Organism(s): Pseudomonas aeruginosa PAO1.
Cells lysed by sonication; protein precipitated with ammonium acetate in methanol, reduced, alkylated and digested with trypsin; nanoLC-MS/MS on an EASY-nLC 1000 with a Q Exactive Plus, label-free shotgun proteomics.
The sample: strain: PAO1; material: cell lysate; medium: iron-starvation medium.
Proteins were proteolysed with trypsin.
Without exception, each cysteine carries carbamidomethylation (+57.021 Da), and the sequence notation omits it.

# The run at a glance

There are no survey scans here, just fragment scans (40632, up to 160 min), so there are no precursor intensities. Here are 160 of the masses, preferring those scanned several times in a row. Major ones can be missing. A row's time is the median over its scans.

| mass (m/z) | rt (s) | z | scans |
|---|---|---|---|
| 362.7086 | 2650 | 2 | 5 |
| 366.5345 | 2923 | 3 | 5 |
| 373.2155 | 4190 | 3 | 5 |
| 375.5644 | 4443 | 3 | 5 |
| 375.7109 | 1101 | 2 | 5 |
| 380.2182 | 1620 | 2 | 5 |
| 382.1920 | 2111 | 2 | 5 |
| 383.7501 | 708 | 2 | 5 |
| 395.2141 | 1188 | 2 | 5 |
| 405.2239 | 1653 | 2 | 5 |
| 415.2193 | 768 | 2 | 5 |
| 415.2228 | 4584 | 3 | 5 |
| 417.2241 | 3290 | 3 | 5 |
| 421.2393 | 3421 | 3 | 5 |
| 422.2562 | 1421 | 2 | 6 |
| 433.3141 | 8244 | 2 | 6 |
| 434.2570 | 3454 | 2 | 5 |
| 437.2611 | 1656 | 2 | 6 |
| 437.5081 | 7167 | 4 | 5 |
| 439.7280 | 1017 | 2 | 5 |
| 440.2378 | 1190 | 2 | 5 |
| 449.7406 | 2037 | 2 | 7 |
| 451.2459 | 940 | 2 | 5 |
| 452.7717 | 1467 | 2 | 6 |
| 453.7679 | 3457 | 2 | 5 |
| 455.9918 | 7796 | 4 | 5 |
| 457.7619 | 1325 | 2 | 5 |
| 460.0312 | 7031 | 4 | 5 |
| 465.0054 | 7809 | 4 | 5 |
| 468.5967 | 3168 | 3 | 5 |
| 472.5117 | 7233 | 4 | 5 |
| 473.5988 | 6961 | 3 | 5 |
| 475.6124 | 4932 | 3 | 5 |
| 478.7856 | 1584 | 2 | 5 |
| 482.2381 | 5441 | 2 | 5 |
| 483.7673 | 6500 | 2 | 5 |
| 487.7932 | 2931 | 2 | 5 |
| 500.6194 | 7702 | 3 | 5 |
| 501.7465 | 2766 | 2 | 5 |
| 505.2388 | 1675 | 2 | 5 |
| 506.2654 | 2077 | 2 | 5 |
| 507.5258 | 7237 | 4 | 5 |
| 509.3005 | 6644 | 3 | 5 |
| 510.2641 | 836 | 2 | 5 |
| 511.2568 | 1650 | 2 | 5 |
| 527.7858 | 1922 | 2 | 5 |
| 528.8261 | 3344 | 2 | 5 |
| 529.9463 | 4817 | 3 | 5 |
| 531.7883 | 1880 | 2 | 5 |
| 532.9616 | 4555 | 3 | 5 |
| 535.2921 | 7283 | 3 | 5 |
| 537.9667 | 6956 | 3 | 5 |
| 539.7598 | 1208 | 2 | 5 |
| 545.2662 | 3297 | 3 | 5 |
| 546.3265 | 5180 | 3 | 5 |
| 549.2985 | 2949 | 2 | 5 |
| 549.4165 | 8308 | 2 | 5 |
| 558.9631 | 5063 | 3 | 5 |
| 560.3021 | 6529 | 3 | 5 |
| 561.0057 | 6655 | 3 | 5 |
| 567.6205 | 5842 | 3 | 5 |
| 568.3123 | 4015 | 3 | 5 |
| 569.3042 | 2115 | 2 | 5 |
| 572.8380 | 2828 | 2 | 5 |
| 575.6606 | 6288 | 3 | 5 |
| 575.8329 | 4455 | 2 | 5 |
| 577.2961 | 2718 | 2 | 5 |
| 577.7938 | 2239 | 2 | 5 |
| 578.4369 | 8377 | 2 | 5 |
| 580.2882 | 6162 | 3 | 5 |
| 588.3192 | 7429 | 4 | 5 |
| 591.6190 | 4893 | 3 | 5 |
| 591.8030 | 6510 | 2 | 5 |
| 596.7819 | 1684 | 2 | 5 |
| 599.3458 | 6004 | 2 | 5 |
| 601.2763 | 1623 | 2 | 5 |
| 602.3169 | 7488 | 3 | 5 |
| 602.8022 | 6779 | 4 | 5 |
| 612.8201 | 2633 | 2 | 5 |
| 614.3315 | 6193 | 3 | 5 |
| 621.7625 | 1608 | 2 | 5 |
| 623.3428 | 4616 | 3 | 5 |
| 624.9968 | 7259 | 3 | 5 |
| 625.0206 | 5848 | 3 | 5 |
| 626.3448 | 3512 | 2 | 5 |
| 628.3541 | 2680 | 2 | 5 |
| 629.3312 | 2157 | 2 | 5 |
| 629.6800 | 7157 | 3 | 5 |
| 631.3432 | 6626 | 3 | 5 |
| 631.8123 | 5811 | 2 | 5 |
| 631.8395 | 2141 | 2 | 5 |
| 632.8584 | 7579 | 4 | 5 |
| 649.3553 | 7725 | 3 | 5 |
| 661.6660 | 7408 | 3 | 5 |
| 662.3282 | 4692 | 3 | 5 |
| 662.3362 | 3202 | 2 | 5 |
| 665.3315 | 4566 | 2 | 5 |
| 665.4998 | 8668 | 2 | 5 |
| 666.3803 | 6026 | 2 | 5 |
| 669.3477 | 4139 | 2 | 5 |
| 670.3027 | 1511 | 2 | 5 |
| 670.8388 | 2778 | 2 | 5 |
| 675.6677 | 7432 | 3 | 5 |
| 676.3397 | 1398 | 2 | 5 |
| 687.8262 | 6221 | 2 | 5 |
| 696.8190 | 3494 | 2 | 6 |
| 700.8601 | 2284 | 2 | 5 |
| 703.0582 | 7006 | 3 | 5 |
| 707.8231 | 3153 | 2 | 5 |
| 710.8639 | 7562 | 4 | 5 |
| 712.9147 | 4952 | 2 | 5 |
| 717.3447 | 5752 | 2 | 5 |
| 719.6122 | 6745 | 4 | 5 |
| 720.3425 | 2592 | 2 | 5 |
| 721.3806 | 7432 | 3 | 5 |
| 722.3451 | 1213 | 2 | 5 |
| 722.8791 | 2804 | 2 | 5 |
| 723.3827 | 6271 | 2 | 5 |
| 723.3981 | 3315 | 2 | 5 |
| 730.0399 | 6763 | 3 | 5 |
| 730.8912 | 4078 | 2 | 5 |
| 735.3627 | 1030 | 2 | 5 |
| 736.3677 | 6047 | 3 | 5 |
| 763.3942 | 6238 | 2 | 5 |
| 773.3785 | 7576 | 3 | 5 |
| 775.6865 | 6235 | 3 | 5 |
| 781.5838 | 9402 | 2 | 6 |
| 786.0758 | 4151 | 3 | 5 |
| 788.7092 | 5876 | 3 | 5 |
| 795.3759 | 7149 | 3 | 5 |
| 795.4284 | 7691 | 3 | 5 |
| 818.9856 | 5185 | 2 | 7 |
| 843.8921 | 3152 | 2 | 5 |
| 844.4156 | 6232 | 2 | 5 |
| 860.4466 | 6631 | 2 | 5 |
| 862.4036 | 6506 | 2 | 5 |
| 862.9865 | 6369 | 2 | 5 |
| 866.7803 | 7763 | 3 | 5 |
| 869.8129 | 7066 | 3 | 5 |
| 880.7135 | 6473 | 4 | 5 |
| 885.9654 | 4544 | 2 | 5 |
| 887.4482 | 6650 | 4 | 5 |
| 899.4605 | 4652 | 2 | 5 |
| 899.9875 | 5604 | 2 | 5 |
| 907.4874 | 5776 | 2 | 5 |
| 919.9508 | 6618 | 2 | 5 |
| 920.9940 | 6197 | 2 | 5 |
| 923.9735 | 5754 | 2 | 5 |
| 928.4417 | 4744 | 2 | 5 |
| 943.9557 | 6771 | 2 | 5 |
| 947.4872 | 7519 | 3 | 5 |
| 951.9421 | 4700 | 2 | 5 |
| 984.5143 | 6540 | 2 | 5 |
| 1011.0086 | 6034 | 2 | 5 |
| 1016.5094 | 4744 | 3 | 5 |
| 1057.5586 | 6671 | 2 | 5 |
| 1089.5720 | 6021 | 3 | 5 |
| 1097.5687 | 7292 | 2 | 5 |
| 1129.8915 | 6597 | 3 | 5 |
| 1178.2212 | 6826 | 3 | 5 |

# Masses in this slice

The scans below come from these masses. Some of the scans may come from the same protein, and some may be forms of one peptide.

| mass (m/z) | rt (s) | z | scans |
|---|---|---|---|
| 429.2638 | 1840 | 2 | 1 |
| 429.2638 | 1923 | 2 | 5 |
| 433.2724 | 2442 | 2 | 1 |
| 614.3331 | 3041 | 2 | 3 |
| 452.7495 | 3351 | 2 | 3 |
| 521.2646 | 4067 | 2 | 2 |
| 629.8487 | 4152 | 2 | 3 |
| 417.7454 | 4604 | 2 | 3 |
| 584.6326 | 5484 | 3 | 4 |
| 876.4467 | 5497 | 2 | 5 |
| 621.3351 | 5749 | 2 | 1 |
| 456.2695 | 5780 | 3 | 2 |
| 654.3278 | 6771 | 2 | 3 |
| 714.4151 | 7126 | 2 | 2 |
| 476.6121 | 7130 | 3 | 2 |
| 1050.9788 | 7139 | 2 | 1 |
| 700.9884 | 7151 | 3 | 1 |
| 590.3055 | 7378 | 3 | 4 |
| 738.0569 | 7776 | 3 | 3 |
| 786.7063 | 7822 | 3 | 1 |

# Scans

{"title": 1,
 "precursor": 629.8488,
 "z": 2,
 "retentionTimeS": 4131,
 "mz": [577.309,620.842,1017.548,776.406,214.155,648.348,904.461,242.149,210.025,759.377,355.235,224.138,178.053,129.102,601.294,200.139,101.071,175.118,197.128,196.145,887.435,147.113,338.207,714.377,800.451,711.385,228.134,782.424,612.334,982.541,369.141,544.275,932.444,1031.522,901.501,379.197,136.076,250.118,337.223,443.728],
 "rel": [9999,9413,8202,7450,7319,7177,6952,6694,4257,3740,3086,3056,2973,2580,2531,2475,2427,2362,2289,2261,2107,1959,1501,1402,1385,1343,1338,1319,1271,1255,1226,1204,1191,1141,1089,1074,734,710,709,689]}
What each peak is:
  577.31 y5+
  620.84 parent-H2O++
  1017.55 y9+
  776.41 y7+
  214.16 a2+
  648.35 y6+
  904.46 y8+
  242.15 b2+
  759.38 y7-NH3+
  355.24 b3+
  224.14 b2-H2O+
  101.07 a1+
  175.12 y1+
  887.44 y8-NH3+
  338.21 b3-NH3+
  136.08 Imm-Y
  337.22 b3-H2O+
Possible peptides: {"QLLQQAPAAYR": "firm, 99%"}
From: PvdL (pvdL, Q9I157)

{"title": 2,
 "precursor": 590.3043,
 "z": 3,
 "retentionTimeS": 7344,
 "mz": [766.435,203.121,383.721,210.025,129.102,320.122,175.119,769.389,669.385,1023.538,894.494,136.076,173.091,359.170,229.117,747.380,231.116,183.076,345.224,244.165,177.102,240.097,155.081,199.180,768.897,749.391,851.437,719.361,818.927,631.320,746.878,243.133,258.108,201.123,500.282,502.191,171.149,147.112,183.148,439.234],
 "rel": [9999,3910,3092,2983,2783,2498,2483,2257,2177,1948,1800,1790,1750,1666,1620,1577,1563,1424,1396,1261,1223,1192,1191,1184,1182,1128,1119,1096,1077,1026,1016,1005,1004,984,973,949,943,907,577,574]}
What each peak is:
  766.44 y6+
  383.72 y6++
  320.12 int GFD
  175.12 y1+
  669.39 y5+
  1023.54 y8+
  894.49 y7+
  173.09 a2+
  229.12 int DL
  183.08 b2-H2O+
  240.10 b3-H2O+
  243.13 int LE
  258.11 b3+
  201.12 int DL-CO
  502.19 b5-H2O+
  439.23 y7-NH3++
Possible peptides: {"EAGFDLLEQPPFHLR": "good, 90%"}
From: PvdL (pvdL, Q9I157)

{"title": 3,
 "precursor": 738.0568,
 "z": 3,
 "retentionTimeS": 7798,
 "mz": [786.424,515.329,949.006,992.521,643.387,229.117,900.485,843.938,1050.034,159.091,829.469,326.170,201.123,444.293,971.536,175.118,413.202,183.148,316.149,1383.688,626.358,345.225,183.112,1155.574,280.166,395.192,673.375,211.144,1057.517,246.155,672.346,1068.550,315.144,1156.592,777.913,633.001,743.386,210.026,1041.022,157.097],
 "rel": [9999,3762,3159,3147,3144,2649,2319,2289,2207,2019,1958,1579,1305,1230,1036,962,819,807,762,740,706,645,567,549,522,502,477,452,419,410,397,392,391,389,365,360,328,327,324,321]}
What each peak is:
  786.42 y14++
  515.33 y5+
  949.01 y17++
  992.52 y18++
  643.39 y6+
  229.12 b2+
  900.49 y16++
  843.94 y15++
  1050.03 y19++
  159.09 Imm-W
  829.47 y7+
  326.17 int PLD
  201.12 a2+
  444.29 y4+
  971.54 y9+
  175.12 y1+
  413.20 b4+
  183.15 int PL-CO
  316.15 b3+
  1383.69 b13+
  626.36 y6-NH3+
  345.23 y3+
  395.19 b4-H2O+
  673.38 y12++
  211.14 int PL
  246.16 y2+
  672.35 int PERFAA
  315.14 int WQ
  777.91 y14-NH3++
  633.00 y17+++
  1041.02 y19-H2O++
Possible peptides: {"IDSPLDPERFAAAWQAVVAR": "firm, 99%"}
From: PvdL (pvdL, Q9I157)

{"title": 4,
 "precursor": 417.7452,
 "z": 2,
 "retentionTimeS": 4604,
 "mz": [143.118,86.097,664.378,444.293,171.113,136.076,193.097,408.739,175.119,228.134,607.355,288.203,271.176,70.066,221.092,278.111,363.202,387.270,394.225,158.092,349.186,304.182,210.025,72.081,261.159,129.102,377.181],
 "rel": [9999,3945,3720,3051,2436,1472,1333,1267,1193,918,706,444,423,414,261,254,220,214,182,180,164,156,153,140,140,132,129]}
What each peak is:
  143.12 a2+
  86.10 Imm-L/I
  664.38 y6+
  444.29 y4+
  171.11 b2+
  136.08 Imm-Y
  193.10 int GY-CO
  408.74 parent-H2O++
  175.12 y1+
  228.13 b3+
  607.36 y5+
  288.20 y2+
  271.18 y2-NH3+
  221.09 int GY
  278.11 int GYG
  387.27 y3+
  158.09 y1-NH3+
  304.18 y5++
  72.08 Imm-V
  377.18 int GYGV
Possible peptides: {"GLGYGVLR": "firm, 99%"}
From: PvdL (pvdL, Q9I157)

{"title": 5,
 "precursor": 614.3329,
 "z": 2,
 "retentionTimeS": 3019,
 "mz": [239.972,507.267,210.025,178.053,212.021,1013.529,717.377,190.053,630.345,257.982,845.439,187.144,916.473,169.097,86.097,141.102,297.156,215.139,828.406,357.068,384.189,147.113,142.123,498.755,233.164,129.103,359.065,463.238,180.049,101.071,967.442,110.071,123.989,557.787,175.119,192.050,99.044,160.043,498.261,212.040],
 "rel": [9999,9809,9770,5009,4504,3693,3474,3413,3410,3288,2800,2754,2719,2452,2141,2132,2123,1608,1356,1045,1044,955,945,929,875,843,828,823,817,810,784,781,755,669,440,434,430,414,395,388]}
What each peak is:
  507.27 y10++
  1013.53 y10+
  717.38 y7+
  630.35 y6+
  845.44 y8+
  187.14 a2+
  916.47 y9+
  86.10 Imm-L/I
  297.16 int PAQ
  215.14 b2+
  828.41 y8-NH3+
  384.19 int PAQS
  147.11 y1+
  498.76 y10-NH3++
  129.10 y1-H2O+
  101.07 Imm-Q
  557.79 y11++
  498.26 y10-H2O++
Possible peptides: {"LTPAQSPGESIK": "firm, 99%"}
From: PvdL (pvdL, Q9I157)

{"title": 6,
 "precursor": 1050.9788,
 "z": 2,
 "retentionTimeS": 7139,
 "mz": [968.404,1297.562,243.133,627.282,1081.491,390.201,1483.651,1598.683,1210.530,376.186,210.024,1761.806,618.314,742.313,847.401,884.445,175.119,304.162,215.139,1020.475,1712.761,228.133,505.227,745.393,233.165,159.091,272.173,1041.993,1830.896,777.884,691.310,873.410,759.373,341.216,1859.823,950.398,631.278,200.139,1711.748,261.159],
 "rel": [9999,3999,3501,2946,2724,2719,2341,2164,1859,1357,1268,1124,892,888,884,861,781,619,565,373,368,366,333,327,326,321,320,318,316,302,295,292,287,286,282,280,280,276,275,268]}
What each peak is:
  968.40 y8+
  1297.56 y11+
  243.13 b2+
  627.28 y5+
  1081.49 y9+
  390.20 b3+
  1483.65 y12+
  1598.68 y13+
  1210.53 y10+
  376.19 int FLD
  618.31 b5+
  742.31 y6+
  175.12 y1+
  304.16 y2+
  215.14 a2+
  1020.48 b8+
  1712.76 y14+ isotope
  505.23 int EFLD
  233.17 int FL-CO
  159.09 Imm-W
  873.41 b7-H2O+
  950.40 y8-H2O+
  1711.75 y14+
  261.16 int FL
Possible peptides: {"IEFLDWSELPEDGHEER": "firm, 99%"}
From: PvdL (pvdL, Q9I157)

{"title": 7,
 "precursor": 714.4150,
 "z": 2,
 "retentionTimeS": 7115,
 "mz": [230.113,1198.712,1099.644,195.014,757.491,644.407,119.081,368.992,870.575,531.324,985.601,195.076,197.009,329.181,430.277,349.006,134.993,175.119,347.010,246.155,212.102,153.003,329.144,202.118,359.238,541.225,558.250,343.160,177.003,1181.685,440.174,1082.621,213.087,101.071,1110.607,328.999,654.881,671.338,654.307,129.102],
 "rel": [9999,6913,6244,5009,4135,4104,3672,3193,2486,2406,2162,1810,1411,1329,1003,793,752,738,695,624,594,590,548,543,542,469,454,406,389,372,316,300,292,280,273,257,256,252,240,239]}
What each peak is:
  230.11 b2+
  1198.71 y11+
  1099.64 y10+
  757.49 y7+
  644.41 y6+
  870.58 y8+
  531.32 y5+
  985.60 y9+
  329.18 b3+
  430.28 y4+
  175.12 y1+
  246.16 y2+
  212.10 b2-H2O+
  329.14 int VND
  202.12 a2+
  359.24 y3+
  541.23 b5-NH3+
  558.25 b5+
  343.16 int NDL
  1181.69 y11-NH3+
  1082.62 y10-NH3+
  213.09 b2-NH3+
  101.07 Imm-Q
  654.88 y12-H2O++
  671.34 b6+
  654.31 b6-NH3+
Possible peptides: {"TQVNDLLLTALAR": "firm, 99%"}
From: PvdL (pvdL, Q9I157)

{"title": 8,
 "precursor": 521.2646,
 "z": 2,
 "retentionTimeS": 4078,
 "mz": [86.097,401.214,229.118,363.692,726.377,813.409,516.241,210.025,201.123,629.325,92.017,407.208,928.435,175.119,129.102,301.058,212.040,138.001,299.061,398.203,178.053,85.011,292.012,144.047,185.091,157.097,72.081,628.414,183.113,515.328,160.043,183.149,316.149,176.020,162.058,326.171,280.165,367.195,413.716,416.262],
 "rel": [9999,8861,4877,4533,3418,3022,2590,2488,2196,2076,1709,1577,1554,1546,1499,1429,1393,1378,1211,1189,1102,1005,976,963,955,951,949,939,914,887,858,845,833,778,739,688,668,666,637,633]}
Relative to scan 3, the neutral mass is about 1170.63 Da lighter. The peaks in common include that scan's b2+, b3+ and y1+. Shifted by that mass, divided by the ion's charge: that scan's y17++ to 363.69 (y6++ here), y18++ to 407.21 (y7++ here).
What each peak is:
  86.10 Imm-L/I
  401.21 y3+
  229.12 b2+
  363.69 y6++
  726.38 y6+
  813.41 y7+
  516.24 y4+
  201.12 a2+
  629.33 y5+
  407.21 y7++
  928.44 y8+
  175.12 y1+
  398.20 y7-H2O++
  185.09 int SP
  157.10 int SP-CO
  316.15 b3+
  326.17 int PLD
Possible peptides: {"IDSPLDPER": "firm, 99%"}
From: PvdL (pvdL, Q9I157)

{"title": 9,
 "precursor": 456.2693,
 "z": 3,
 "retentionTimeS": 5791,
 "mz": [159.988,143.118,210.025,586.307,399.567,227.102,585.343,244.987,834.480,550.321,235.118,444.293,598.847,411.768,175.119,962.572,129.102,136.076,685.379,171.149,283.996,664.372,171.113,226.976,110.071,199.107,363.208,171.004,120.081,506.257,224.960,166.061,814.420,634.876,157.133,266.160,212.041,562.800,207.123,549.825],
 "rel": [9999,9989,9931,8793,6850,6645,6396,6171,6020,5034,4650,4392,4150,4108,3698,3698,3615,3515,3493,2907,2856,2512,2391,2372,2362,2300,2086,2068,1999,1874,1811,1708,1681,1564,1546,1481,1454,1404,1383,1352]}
Compared with scan 4, the neutral mass is about 532.31 Da heavier. Shared peaks include that scan's y1+, y4+ and y6+.
What each peak is:
  143.12 a2+
  399.57 y11+++
  834.48 y8+
  550.32 y10++
  444.29 y4+
  598.85 y11++
  175.12 y1+
  962.57 y9+
  136.08 Imm-Y
  664.37 y6+
  171.11 b2+
  110.07 Imm-H
Possible peptides: {"AVPHKGLGYGVLR": "firm, 99%"}
From: PvdL (pvdL, Q9I157)

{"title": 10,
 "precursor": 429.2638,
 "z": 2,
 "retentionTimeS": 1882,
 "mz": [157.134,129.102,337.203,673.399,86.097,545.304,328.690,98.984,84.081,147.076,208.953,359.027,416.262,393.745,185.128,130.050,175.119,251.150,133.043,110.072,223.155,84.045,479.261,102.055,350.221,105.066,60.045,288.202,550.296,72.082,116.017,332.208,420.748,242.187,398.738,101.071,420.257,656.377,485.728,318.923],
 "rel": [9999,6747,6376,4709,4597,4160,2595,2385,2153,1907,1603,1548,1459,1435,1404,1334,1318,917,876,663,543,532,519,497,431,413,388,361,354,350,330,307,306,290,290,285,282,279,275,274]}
What each peak is:
  157.13 a2+
  337.20 y5++
  673.40 y5+
  86.10 Imm-L/I
  545.30 y4+
  328.69 y5-NH3++
  84.08 Imm-K-NH3
  416.26 y3+
  393.75 y6++
  185.13 b2+
  175.12 y1+
  84.05 Imm-E-H2O
  102.06 Imm-E
  288.20 y2+
  420.75 parent-NH3++
  242.19 int IK
  101.07 Imm-Q
  420.26 parent-H2O++
  656.38 y5-NH3+
Possible peptides: {"AIKEQLR": "firm, 99%"}
From: PvdL (pvdL, Q9I157)

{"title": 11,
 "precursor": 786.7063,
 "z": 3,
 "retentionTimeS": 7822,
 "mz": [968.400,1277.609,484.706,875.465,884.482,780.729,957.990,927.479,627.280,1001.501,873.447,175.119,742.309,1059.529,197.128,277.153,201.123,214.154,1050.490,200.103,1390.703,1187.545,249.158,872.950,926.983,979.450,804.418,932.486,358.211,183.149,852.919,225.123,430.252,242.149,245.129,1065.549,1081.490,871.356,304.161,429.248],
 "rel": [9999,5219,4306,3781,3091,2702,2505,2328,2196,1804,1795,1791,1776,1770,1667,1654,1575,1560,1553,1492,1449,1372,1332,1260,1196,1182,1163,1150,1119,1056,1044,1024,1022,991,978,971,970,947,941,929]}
Relative to scan 6, this peptide measures about 257.15 Da heavier. The peaks in common include that scan's y1+, y2+, y5+, y6+, y8+ and y9+. Moved by the same mass: that scan's b5+ to 875.47 (b7+ here), b8+ to 1277.61 (b10+ here).
What each peak is:
  968.40 y8+
  1277.61 b10+
  484.71 y8++
  875.47 b7+
  627.28 y5+
  175.12 y1+
  742.31 y6+
  1390.70 b11+
  1081.49 y9+
  871.36 y7+
  304.16 y2+
Possible peptides: {"TRIEFLDWSELPEDGHEER": "good, 90%"}
From: PvdL (pvdL, Q9I157)

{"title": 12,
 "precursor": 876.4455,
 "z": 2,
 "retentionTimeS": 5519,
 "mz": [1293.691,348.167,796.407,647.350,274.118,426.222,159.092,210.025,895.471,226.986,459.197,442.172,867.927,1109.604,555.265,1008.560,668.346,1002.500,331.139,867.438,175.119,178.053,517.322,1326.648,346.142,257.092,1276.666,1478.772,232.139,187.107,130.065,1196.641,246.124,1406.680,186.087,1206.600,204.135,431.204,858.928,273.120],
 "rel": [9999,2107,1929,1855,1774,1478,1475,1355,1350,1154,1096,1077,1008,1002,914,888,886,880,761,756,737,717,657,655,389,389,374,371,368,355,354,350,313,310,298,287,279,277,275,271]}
What each peak is:
  1293.69 y12+
  796.41 y7+
  647.35 y12++
  274.12 b2+
  426.22 y4+
  159.09 Imm-W
  895.47 y8+
  459.20 b4+
  442.17 b4-NH3+
  867.93 parent-NH3++
  1109.60 y10+
  555.27 y5+
  1008.56 y9+
  668.35 y6+
  331.14 b3+
  867.44 parent-H2O++
  175.12 y1+
  1276.67 y12-NH3+
  1478.77 y14+
  232.14 y2+
  1196.64 y11+
  246.12 a2+
  186.09 int GQ
  431.20 a4+
  273.12 int SGQ
Possible peptides: {"WSGQPSTLVQLEGHGR": "firm, 99%"}
From: PvdL (pvdL, Q9I157)

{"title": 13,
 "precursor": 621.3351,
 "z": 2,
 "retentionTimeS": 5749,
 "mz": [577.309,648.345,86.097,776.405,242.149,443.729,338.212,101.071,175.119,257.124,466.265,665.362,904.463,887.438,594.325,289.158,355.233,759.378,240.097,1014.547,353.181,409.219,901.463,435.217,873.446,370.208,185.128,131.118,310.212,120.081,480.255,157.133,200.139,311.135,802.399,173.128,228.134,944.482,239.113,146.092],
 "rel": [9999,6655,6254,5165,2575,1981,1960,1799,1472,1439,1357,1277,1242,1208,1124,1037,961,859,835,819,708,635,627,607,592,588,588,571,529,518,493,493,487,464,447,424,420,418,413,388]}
Compared with scan 1, this peptide measures about 17.03 Da lighter. Recurring here: that scan's y1+, y5+, y6+, y7+ and y8+.
What each peak is:
  577.31 y5+
  648.35 y6+
  86.10 Imm-L/I
  776.41 y7+
  242.15 int LQ
  101.07 Imm-Q
  175.12 y1+
  257.12 int QQ
  466.27 b4+
  665.36 b6+
  904.46 y8+
  887.44 y8-NH3+
  594.33 b5+
  289.16 y5++
  355.23 int LLQ
  759.38 y7-NH3+
  409.22 y3+
  370.21 int LQQ
  310.21 a3+
  480.26 y4+
Possible peptides: {"(pyro)-QLLQQAPAAYR": "firm, 99%"}
From: PvdL (pvdL, Q9I157)

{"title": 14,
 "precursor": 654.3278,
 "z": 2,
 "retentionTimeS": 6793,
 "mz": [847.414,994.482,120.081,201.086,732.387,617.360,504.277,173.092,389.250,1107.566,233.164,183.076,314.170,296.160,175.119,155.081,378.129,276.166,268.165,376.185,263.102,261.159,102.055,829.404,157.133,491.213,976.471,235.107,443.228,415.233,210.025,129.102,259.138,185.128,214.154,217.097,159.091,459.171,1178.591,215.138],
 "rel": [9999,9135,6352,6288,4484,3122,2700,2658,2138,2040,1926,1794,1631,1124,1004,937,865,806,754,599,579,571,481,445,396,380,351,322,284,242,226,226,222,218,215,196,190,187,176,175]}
What each peak is:
  847.41 y7+
  994.48 y8+
  120.08 Imm-F
  201.09 b2+
  732.39 y6+
  617.36 y5+
  504.28 y4+
  173.09 a2+
  389.25 y3+
  1107.57 y9+
  233.16 int LF-CO
  183.08 b2-H2O+
  314.17 b3+
  296.16 b3-H2O+
  175.12 y1+
  378.13 int FDD
  276.17 y2+
  376.19 int LFD
  263.10 int FD
  261.16 int LF
  102.06 a1+
  829.40 y7-H2O+
  157.13 int AL-CO
  491.21 int LFDD
  976.47 y8-H2O+
  235.11 int FD-CO
  443.23 b4-H2O+
  259.14 y2-NH3+
  185.13 int AL
  459.17 int DDID
  215.14 int LT
Possible peptides: {"EALFDDIDLTR": "firm, 99%"}
From: PvdL (pvdL, Q9I157)

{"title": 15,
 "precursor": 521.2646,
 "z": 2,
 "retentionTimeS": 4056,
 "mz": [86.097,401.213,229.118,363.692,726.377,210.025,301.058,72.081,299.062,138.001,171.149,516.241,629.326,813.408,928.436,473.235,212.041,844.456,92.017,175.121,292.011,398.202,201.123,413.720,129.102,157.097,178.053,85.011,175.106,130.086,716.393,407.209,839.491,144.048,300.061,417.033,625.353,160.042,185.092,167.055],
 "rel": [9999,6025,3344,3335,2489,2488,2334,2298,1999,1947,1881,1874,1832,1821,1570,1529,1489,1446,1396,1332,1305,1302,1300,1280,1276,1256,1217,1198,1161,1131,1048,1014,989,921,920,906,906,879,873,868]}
The same precursor as scan 8 and at about the same time. Shared peaks include that scan's y3+, y4+, y5+, y6+, y6++, y7+, y7++ and y8+.
What each peak is:
  86.10 Imm-L/I
  401.21 y3+
  229.12 b2+
  363.69 y6++
  726.38 y6+
  516.24 y4+
  629.33 y5+
  813.41 y7+
  928.44 y8+
  175.12 y1+
  398.20 y7-H2O++
  201.12 a2+
  157.10 int SP-CO
  407.21 y7++
  185.09 int SP
Possible peptides: {"IDSPLDPER": "firm, 99%"}
From: PvdL (pvdL, Q9I157)

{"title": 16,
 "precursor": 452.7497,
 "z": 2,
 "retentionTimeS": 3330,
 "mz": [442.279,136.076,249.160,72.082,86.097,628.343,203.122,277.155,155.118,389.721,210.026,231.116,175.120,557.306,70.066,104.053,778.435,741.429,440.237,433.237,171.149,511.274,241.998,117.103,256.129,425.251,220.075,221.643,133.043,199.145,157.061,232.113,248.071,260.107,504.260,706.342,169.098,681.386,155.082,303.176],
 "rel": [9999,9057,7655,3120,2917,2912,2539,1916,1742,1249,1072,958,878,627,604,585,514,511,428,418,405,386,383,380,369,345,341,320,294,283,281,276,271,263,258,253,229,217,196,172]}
What each peak is:
  442.28 y4+
  136.08 Imm-Y
  249.16 a2+
  72.08 Imm-V
  86.10 Imm-L/I
  628.34 y6+
  277.16 b2+
  175.12 y1+
  557.31 y5+
  70.07 Imm-P
  741.43 y7+
  425.25 y4-NH3+
  221.64 y4++
  169.10 int PA
Possible peptides: {"YLADPAVR": "firm, 99%"}
From: PvdL (pvdL, Q9I157)
Probable co-eluting peptide: VMVCSPGLAHQR, 3+, precursor 452.23. Ions: b2+ 231.12, y2+ 303.18, y3+ 440.24, y4+ 511.27, y6+ 681.39, y7+ 778.44

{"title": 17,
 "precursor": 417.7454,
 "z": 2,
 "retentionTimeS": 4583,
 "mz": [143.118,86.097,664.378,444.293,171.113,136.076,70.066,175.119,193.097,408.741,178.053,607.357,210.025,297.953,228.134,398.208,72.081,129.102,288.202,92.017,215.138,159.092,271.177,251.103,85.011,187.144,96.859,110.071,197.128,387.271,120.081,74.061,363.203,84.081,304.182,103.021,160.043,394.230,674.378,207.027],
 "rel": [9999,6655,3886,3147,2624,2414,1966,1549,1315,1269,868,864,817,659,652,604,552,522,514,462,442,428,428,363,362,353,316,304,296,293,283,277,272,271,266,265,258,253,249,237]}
Same precursor as scan 4 and at about the same time. Shared peaks include that scan's b3+, y1+, y2+, y3+, y4+, y5+, y5++ and y6+.
What each peak is:
  143.12 a2+
  86.10 Imm-L/I
  664.38 y6+
  444.29 y4+
  171.11 b2+
  136.08 Imm-Y
  175.12 y1+
  408.74 parent-H2O++
  607.36 y5+
  228.13 b3+
  72.08 Imm-V
  288.20 y2+
  271.18 y2-NH3+
  387.27 y3+
  304.18 y5++
Possible peptides: {"GLGYGVLR": "firm, 99%"}
From: PvdL (pvdL, Q9I157)

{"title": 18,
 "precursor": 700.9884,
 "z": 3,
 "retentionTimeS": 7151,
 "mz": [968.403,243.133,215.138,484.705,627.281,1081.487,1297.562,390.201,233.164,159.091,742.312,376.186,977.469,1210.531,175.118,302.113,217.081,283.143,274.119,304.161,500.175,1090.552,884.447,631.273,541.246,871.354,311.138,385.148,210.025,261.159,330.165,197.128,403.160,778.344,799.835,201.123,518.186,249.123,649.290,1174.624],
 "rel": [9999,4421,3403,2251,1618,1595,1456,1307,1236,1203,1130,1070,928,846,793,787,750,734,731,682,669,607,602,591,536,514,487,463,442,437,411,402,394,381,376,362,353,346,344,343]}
The same neutral mass as scan 6, in a different charge state and at about the same time. The peaks in common include scan 6's y1+, y2+, y5+, y6+, y8+, y9+, y10+ and y11+.
What each peak is:
  968.40 y8+
  243.13 b2+
  215.14 a2+
  484.71 y8++
  627.28 y5+
  1081.49 y9+
  1297.56 y11+
  390.20 b3+
  233.16 int FL-CO
  159.09 Imm-W
  742.31 y6+
  376.19 int FLD
  1210.53 y10+
  175.12 y1+
  302.11 int DW
  217.08 int SE
  274.12 int WS
  304.16 y2+
  541.25 y9++
  871.35 y7+
  385.15 int WSE-H2O
  261.16 int FL
  330.17 int SEL
  403.16 int WSE
  799.84 y13++
  518.19 int DWSE
  649.29 y11++
Possible peptides: {"IEFLDWSELPEDGHEER": "firm, 99%"}
From: PvdL (pvdL, Q9I157)

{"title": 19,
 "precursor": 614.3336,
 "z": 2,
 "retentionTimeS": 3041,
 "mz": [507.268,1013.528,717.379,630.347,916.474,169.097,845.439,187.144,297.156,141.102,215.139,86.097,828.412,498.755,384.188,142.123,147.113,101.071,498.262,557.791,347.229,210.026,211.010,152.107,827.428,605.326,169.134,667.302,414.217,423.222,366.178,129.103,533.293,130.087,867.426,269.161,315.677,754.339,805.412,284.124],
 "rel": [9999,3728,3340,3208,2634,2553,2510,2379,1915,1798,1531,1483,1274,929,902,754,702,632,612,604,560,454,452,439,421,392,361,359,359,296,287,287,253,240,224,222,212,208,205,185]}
The same precursor as scan 5 and at about the same time. Recurring here: that scan's y1+, y6+, y7+, y8+, y9+, y10+, y10++ and y11++.
What each peak is:
  507.27 y10++
  1013.53 y10+
  717.38 y7+
  630.35 y6+
  916.47 y9+
  169.10 int PA
  845.44 y8+
  187.14 a2+
  297.16 int PAQ
  141.10 int PA-CO
  215.14 b2+
  86.10 Imm-L/I
  828.41 y8-NH3+
  498.76 y10-NH3++
  384.19 int PAQS
  147.11 y1+
  101.07 Imm-Q
  498.26 y10-H2O++
  557.79 y11++
  347.23 y3+
  827.43 y8-H2O+
  605.33 parent-H2O++
  414.22 y8-H2O++
  423.22 y8++
  129.10 y1-H2O+
  533.29 y5+
  130.09 y1-NH3+
  315.68 y6++
  284.12 int PGE
Possible peptides: {"LTPAQSPGESIK": "firm, 99%"}
From: PvdL (pvdL, Q9I157)

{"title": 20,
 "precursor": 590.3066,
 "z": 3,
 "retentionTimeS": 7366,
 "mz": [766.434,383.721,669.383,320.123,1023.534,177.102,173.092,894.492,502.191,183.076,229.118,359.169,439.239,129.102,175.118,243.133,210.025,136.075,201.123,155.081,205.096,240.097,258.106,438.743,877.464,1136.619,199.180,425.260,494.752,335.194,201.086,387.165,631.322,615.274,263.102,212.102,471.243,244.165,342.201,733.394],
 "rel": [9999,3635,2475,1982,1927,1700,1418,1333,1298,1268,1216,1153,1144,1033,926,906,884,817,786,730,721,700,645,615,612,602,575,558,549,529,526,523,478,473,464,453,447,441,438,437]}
The same precursor as scan 2 and at about the same time. The peaks in common include scan 2's b3+, y1+, y5+, y6+, y6++, y7+ and y8+.
What each peak is:
  766.43 y6+
  383.72 y6++
  669.38 y5+
  320.12 int GFD
  1023.53 y8+
  177.10 int GF-CO
  173.09 a2+
  894.49 y7+
  502.19 b5-H2O+
  183.08 b2-H2O+
  229.12 int DL
  439.24 y7-NH3++
  175.12 y1+
  243.13 int LE
  201.12 int DL-CO
  205.10 int GF
  240.10 b3-H2O+
  258.11 b3+
  877.46 y7-NH3+
  1136.62 y9+
  425.26 y3+
  335.19 y5++
  201.09 b2+
  387.17 b4-H2O+
  615.27 b6-H2O+
  263.10 int FD
  471.24 int DLLE
  342.20 int DLL
Possible peptides: {"EAGFDLLEQPPFHLR": "firm, 99%"}
From: PvdL (pvdL, Q9I157)

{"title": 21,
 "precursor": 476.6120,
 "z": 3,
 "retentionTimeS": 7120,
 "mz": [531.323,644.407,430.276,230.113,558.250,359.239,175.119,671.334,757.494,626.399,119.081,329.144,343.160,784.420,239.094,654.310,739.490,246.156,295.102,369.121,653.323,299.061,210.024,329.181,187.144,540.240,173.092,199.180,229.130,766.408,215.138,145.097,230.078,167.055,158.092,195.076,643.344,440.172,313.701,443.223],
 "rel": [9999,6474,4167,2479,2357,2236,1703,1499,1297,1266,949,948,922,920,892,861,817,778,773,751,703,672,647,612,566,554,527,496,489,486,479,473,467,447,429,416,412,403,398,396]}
Same neutral mass as scan 7, at another charge and at about the same time. The peaks in common include scan 7's b6+, y1+, y2+, y3+, y4+, y5+, y6+ and y7+.
What each peak is:
  531.32 y5+
  644.41 y6+
  430.28 y4+
  230.11 b2+
  558.25 b5+
  359.24 y3+
  175.12 y1+
  671.33 b6+
  757.49 y7+
  626.40 y6-H2O+
  329.14 int VND
  343.16 int NDL
  784.42 b7+
  654.31 b6-NH3+
  246.16 y2+
  653.32 b6-H2O+
  329.18 b3+
  187.14 int LT-CO
  540.24 b5-H2O+
  173.09 int TA
  229.13 y2-NH3+
  766.41 b7-H2O+
  215.14 int LT
  145.10 int TA-CO
  230.08 int ND
  158.09 y1-NH3+
  313.70 y6-H2O++
  443.22 b4+
Possible peptides: {"TQVNDLLLTALAR": "firm, 99%"}
From: PvdL (pvdL, Q9I157)

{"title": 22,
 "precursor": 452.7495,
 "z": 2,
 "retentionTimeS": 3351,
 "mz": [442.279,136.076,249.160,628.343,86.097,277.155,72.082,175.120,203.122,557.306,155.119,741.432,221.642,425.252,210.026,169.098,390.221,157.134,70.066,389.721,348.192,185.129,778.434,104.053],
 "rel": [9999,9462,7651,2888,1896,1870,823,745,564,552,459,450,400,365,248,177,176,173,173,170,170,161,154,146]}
The same precursor as scan 16 and at about the same time. The peaks in common include scan 16's b2+, y1+, y4+, y4++, y5+, y6+ and y7+.
What each peak is:
  442.28 y4+
  136.08 Imm-Y
  249.16 a2+
  628.34 y6+
  86.10 Imm-L/I
  277.16 b2+
  72.08 Imm-V
  175.12 y1+
  557.31 y5+
  741.43 y7+
  221.64 y4++
  425.25 y4-NH3+
  169.10 int PA
  157.13 int LA-CO
  70.07 Imm-P
  348.19 b3+
  185.13 int LA
Possible peptides: {"YLADPAVR": "firm, 99%"}
From: PvdL (pvdL, Q9I157)

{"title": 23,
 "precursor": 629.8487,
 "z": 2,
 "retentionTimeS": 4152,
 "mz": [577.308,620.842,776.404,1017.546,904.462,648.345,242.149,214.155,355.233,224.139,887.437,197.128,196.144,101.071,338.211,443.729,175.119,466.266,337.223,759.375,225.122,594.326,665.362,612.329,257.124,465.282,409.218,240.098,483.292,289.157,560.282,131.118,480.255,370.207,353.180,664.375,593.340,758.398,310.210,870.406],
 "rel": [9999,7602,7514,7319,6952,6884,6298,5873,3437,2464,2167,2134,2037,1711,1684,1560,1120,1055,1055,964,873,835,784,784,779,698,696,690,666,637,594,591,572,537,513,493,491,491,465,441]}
The same precursor as scan 1 and at about the same time. Recurring here: scan 1's b2+, b3+, y1+, y5+, y6+, y7+, y8+ and y9+.
What each peak is:
  577.31 y5+
  620.84 parent-H2O++
  776.40 y7+
  1017.55 y9+
  904.46 y8+
  648.35 y6+
  242.15 b2+
  214.16 a2+
  355.23 b3+
  224.14 b2-H2O+
  887.44 y8-NH3+
  101.07 a1+
  338.21 b3-NH3+
  175.12 y1+
  466.27 b4-NH3+
  337.22 b3-H2O+
  759.38 y7-NH3+
  225.12 b2-NH3+
  594.33 b5-NH3+
  665.36 b6-NH3+
  257.12 int QQ
  465.28 b4-H2O+
  409.22 y3+
  483.29 b4+
  289.16 y5++
  560.28 y5-NH3+
  480.26 y4+
  370.21 int LQQ
  664.38 b6-H2O+
  593.34 b5-H2O+
Possible peptides: {"QLLQQAPAAYR": "firm, 99%"}
From: PvdL (pvdL, Q9I157)

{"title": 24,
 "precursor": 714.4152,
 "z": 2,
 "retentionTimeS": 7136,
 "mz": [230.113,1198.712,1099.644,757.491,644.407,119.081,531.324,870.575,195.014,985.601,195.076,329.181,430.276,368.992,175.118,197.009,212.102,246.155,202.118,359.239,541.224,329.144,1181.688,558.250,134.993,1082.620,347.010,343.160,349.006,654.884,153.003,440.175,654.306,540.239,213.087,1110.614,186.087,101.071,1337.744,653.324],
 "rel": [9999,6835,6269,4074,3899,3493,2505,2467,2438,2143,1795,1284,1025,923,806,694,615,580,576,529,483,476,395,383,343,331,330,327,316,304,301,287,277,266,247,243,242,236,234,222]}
The same precursor as scan 7 and at about the same time. The peaks in common include scan 7's y4+, y5+, y6+, y7+, y8+, y9+, y10+ and y11+.
What each peak is:
  230.11 b2+
  1198.71 y11+
  1099.64 y10+
  757.49 y7+
  644.41 y6+
  531.32 y5+
  870.58 y8+
  985.60 y9+
  329.18 b3+
  430.28 y4+
  175.12 y1+
  212.10 b2-H2O+
  246.16 y2+
  202.12 a2+
  359.24 y3+
  541.22 b5-NH3+
  329.14 int VND
  1181.69 y11-NH3+
  558.25 b5+
  1082.62 y10-NH3+
  343.16 int NDL
  654.88 y12-H2O++
  654.31 b6-NH3+
  540.24 b5-H2O+
  213.09 b2-NH3+
  101.07 Imm-Q
  653.32 b6-H2O+
Possible peptides: {"TQVNDLLLTALAR": "firm, 99%"}
From: PvdL (pvdL, Q9I157)

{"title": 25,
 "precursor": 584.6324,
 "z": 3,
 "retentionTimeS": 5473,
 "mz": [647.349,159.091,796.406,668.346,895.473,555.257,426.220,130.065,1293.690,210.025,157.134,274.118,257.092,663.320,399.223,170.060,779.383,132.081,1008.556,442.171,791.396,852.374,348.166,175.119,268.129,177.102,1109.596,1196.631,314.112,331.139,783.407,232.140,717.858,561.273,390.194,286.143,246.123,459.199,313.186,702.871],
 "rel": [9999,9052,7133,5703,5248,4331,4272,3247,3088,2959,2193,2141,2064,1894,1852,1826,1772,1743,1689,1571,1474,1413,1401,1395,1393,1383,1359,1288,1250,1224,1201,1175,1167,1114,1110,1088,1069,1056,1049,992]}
The same neutral mass as scan 12, in a different charge state. The peaks in common include scan 12's y6+, y7+, y8+, y9+, y10+, y11+, y12+ and y12++.
What each peak is:
  647.35 y12++
  159.09 Imm-W
  796.41 y7+
  668.35 y6+
  895.47 y8+
  426.22 y4+
  1293.69 y12+
  274.12 b2+
  399.22 int PSTL
  779.38 y7-NH3+
  1008.56 y9+
  442.17 b4-NH3+
  175.12 y1+
  1109.60 y10+
  1196.63 y11+
  331.14 b3+
  783.41 y15++
  232.14 y2+
  390.19 y7-NH3++
  246.12 a2+
  459.20 b4+
  702.87 y13-NH3++
Possible peptides: {"WSGQPSTLVQLEGHGR": "firm, 99%"}
From: PvdL (pvdL, Q9I157)

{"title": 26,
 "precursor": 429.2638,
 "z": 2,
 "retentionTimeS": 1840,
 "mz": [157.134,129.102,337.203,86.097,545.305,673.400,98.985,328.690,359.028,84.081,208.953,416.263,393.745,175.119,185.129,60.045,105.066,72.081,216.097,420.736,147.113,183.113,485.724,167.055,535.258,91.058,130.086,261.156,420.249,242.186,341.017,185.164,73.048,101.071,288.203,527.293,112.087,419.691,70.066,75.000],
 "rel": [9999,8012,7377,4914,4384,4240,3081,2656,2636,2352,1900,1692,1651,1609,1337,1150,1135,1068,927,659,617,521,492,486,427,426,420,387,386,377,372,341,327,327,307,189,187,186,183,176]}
Same precursor as scan 10. Shared peaks include that scan's b2+, y1+, y2+, y3+, y4+, y5+, y5++ and y6++.
What each peak is:
  157.13 a2+
  337.20 y5++
  86.10 Imm-L/I
  545.31 y4+
  673.40 y5+
  328.69 y5-NH3++
  84.08 Imm-K-NH3
  416.26 y3+
  393.75 y6++
  175.12 y1+
  185.13 b2+
  242.19 int IK
  101.07 Imm-Q
  288.20 y2+
  527.29 y4-H2O+
  112.09 Imm-R-NH3
Possible peptides: {"AIKEQLR": "firm, 99%"}
From: PvdL (pvdL, Q9I157)

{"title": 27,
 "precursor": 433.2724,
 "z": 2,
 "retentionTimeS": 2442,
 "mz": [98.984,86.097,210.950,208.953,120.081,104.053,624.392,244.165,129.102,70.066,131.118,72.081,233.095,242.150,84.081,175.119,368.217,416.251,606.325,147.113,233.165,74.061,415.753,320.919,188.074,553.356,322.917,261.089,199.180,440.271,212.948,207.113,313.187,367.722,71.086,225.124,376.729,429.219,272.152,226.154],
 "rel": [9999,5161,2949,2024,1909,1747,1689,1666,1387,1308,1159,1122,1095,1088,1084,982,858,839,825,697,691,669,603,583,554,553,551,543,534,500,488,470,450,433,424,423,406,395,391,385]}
What each peak is:
  86.10 Imm-L/I
  624.39 y5+
  242.15 b2+
  84.08 Imm-K-NH3
  175.12 y1+
  368.22 y6-NH3++
  553.36 y4+
  440.27 y3+
  313.19 b3+
  225.12 b2-NH3+
  376.73 y6++
Possible peptides: {"LQALHKR": "firm, 99%"}
From: PvdL (pvdL, Q9I157)

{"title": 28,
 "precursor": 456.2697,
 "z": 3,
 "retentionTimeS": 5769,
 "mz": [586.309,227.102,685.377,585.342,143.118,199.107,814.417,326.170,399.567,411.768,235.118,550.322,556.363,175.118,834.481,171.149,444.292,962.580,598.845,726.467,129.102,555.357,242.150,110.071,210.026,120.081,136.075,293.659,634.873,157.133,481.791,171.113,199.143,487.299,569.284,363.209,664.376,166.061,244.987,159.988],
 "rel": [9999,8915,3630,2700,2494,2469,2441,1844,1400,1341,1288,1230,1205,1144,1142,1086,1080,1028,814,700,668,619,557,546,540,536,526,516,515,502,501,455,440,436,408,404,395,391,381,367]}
The same precursor as scan 9 and at about the same time. The peaks in common include scan 9's y1+, y4+, y6+, y8+, y9+, y10++, y11++ and y11+++.
What each peak is:
  143.12 a2+
  399.57 y11+++
  550.32 y10++
  175.12 y1+
  834.48 y8+
  444.29 y4+
  962.58 y9+
  598.85 y11++
  110.07 Imm-H
  136.08 Imm-Y
  481.79 y9++
  171.11 b2+
  664.38 y6+
Possible peptides: {"AVPHKGLGYGVLR": "firm, 99%"}
From: PvdL (pvdL, Q9I157)

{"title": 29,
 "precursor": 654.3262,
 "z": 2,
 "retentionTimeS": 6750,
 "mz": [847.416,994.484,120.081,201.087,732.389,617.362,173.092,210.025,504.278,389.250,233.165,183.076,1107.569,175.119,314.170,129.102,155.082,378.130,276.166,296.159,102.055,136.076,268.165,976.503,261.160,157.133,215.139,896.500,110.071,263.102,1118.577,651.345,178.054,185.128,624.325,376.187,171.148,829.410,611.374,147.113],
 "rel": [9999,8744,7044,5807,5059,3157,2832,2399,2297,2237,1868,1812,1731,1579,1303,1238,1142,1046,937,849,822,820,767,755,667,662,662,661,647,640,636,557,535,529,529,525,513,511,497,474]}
Same precursor as scan 14. Shared peaks include that scan's y2+, y3+, y4+, y5+, y6+, y7+, y8+ and y9+.
What each peak is:
  847.42 y7+
  994.48 y8+
  120.08 Imm-F
  201.09 b2+
  732.39 y6+
  617.36 y5+
  173.09 a2+
  504.28 y4+
  389.25 y3+
  233.17 int LF-CO
  183.08 b2-H2O+
  1107.57 y9+
  175.12 y1+
  314.17 b3+
  378.13 int FDD
  276.17 y2+
  296.16 b3-H2O+
  102.06 a1+
  261.16 int LF
  157.13 int AL-CO
  215.14 int LT
  263.10 int FD
  185.13 int AL
  376.19 int LFD
  829.41 y7-H2O+
Possible peptides: {"EALFDDIDLTR": "firm, 99%"}
From: PvdL (pvdL, Q9I157)

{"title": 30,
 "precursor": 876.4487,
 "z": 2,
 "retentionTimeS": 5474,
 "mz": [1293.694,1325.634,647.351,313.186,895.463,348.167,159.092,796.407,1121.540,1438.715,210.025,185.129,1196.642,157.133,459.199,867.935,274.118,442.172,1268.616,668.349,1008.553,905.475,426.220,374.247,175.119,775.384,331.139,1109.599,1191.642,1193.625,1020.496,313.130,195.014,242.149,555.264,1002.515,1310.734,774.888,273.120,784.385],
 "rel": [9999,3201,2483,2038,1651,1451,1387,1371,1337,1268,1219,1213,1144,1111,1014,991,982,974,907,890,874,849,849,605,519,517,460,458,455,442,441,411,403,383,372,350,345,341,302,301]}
Same precursor as scan 12. The peaks in common include scan 12's y6+, y7+, y8+, y9+, y10+, y11+, y12+ and y12++.
What each peak is:
  1293.69 y12+
  647.35 y12++
  895.46 y8+
  159.09 Imm-W
  796.41 y7+
  1196.64 y11+
  459.20 b4+
  867.94 parent-NH3++
  274.12 b2+
  442.17 b4-NH3+
  668.35 y6+
  1008.55 y9+
  426.22 y4+
  175.12 y1+
  775.38 y15-NH3++ isotope
  331.14 b3+
  1109.60 y10+
  313.13 b3-H2O+
  242.15 int QL
  555.26 y5+
  774.89 y15-NH3++
  273.12 int SGQ
Possible peptides: {"WSGQPSTLVQLEGHGR": "firm, 99%"}
From: PvdL (pvdL, Q9I157)

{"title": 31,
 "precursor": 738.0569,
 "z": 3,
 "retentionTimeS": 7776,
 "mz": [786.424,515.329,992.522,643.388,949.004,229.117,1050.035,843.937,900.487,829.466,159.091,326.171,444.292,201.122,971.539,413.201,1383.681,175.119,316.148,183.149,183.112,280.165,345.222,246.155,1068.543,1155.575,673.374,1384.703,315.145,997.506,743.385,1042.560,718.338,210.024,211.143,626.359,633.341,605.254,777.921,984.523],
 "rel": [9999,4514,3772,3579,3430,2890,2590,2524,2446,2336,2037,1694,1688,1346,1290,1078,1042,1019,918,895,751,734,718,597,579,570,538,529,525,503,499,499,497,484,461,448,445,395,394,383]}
Same precursor as scan 3 and at about the same time. The peaks in common include that scan's y7+, y9+, y12++, y14++, y15++, y17++, y18++ and y19++.
What each peak is:
  786.42 y14++
  515.33 y5+
  992.52 y18++
  643.39 y6+
  949.00 y17++
  229.12 b2+
  1050.04 y19++
  843.94 y15++
  829.47 y7+
  159.09 Imm-W
  326.17 int PLD
  444.29 y4+
  201.12 a2+
  971.54 y9+
  413.20 b4+
  1383.68 b13+
  175.12 y1+
  316.15 b3+
  183.15 int PL-CO
  345.22 y3+
  246.16 y2+
  673.37 y12++
  315.15 int WQ
  211.14 int PL
  626.36 y6-NH3+
Possible peptides: {"IDSPLDPERFAAAWQAVVAR": "firm, 99%"}
From: PvdL (pvdL, Q9I157)

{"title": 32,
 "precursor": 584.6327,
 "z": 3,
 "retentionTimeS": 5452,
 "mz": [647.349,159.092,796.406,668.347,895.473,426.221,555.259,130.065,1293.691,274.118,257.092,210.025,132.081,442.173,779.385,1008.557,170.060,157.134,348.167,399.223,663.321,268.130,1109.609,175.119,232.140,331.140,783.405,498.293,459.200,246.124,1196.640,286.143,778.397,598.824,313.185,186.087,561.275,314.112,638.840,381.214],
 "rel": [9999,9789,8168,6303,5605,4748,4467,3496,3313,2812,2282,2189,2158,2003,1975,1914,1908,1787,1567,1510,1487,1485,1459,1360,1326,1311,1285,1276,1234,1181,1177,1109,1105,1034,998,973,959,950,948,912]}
Same neutral mass as scan 12, at another charge. The peaks in common include scan 12's y6+, y7+, y8+, y9+, y10+, y11+, y12+ and y12++.
What each peak is:
  647.35 y12++
  159.09 Imm-W
  796.41 y7+
  668.35 y6+
  895.47 y8+
  426.22 y4+
  555.26 y5+
  1293.69 y12+
  274.12 b2+
  442.17 b4-NH3+
  779.39 y7-NH3+
  1008.56 y9+
  399.22 int PSTL
  1109.61 y10+
  175.12 y1+
  232.14 y2+
  331.14 b3+
  783.41 y15++
  498.29 int PSTLV
  459.20 b4+
  246.12 a2+
  1196.64 y11+
  778.40 y7-H2O+
  598.82 y11++
  186.09 int GQ
  638.84 y12-NH3++
Possible peptides: {"WSGQPSTLVQLEGHGR": "firm, 99%"}
From: PvdL (pvdL, Q9I157)

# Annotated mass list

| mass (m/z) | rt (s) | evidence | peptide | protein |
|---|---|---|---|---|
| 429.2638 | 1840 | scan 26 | AIKEQLR | pvdL |
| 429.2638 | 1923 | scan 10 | AIKEQLR | pvdL |
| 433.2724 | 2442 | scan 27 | LQALHKR | pvdL |
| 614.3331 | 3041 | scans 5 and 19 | LTPAQSPGESIK | pvdL |
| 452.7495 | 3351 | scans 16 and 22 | YLADPAVR | pvdL |
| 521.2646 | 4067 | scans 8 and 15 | IDSPLDPER | pvdL |
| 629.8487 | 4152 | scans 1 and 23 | QLLQQAPAAYR | pvdL |
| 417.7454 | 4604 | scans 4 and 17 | GLGYGVLR | pvdL |
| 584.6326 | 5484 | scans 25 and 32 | WSGQPSTLVQLEGHGR | pvdL |
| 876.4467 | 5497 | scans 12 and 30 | WSGQPSTLVQLEGHGR | pvdL |
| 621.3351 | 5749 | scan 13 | (pyro)-QLLQQAPAAYR | pvdL |
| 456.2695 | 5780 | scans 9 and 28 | AVPHKGLGYGVLR | pvdL |
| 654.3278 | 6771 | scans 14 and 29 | EALFDDIDLTR | pvdL |
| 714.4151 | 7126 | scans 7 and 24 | TQVNDLLLTALAR | pvdL |
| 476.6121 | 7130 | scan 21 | TQVNDLLLTALAR | pvdL |
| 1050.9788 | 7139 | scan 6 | IEFLDWSELPEDGHEER | pvdL |
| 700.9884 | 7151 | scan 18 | IEFLDWSELPEDGHEER | pvdL |
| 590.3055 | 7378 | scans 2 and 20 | EAGFDLLEQPPFHLR | pvdL |
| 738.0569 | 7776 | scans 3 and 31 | IDSPLDPERFAAAWQAVVAR | pvdL |
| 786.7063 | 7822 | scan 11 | TRIEFLDWSELPEDGHEER | pvdL |

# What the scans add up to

- Scans 1, 2, 3, 4, 5, 6, 7, 8, 9, 10, 11, 12, 13, 14, 15, 16, 17, 18, 19, 20, 21, 22, 23, 24, 25, 26, 27, 28, 29, 30, 31 and 32: 15 peptides of PvdL (pvdL, Q9I157). These scans cover residues 3014-3037, 3042-3068, 3081-3120, 3281-3300, 3326-3351 and 3354-3368 of its 4342 residues.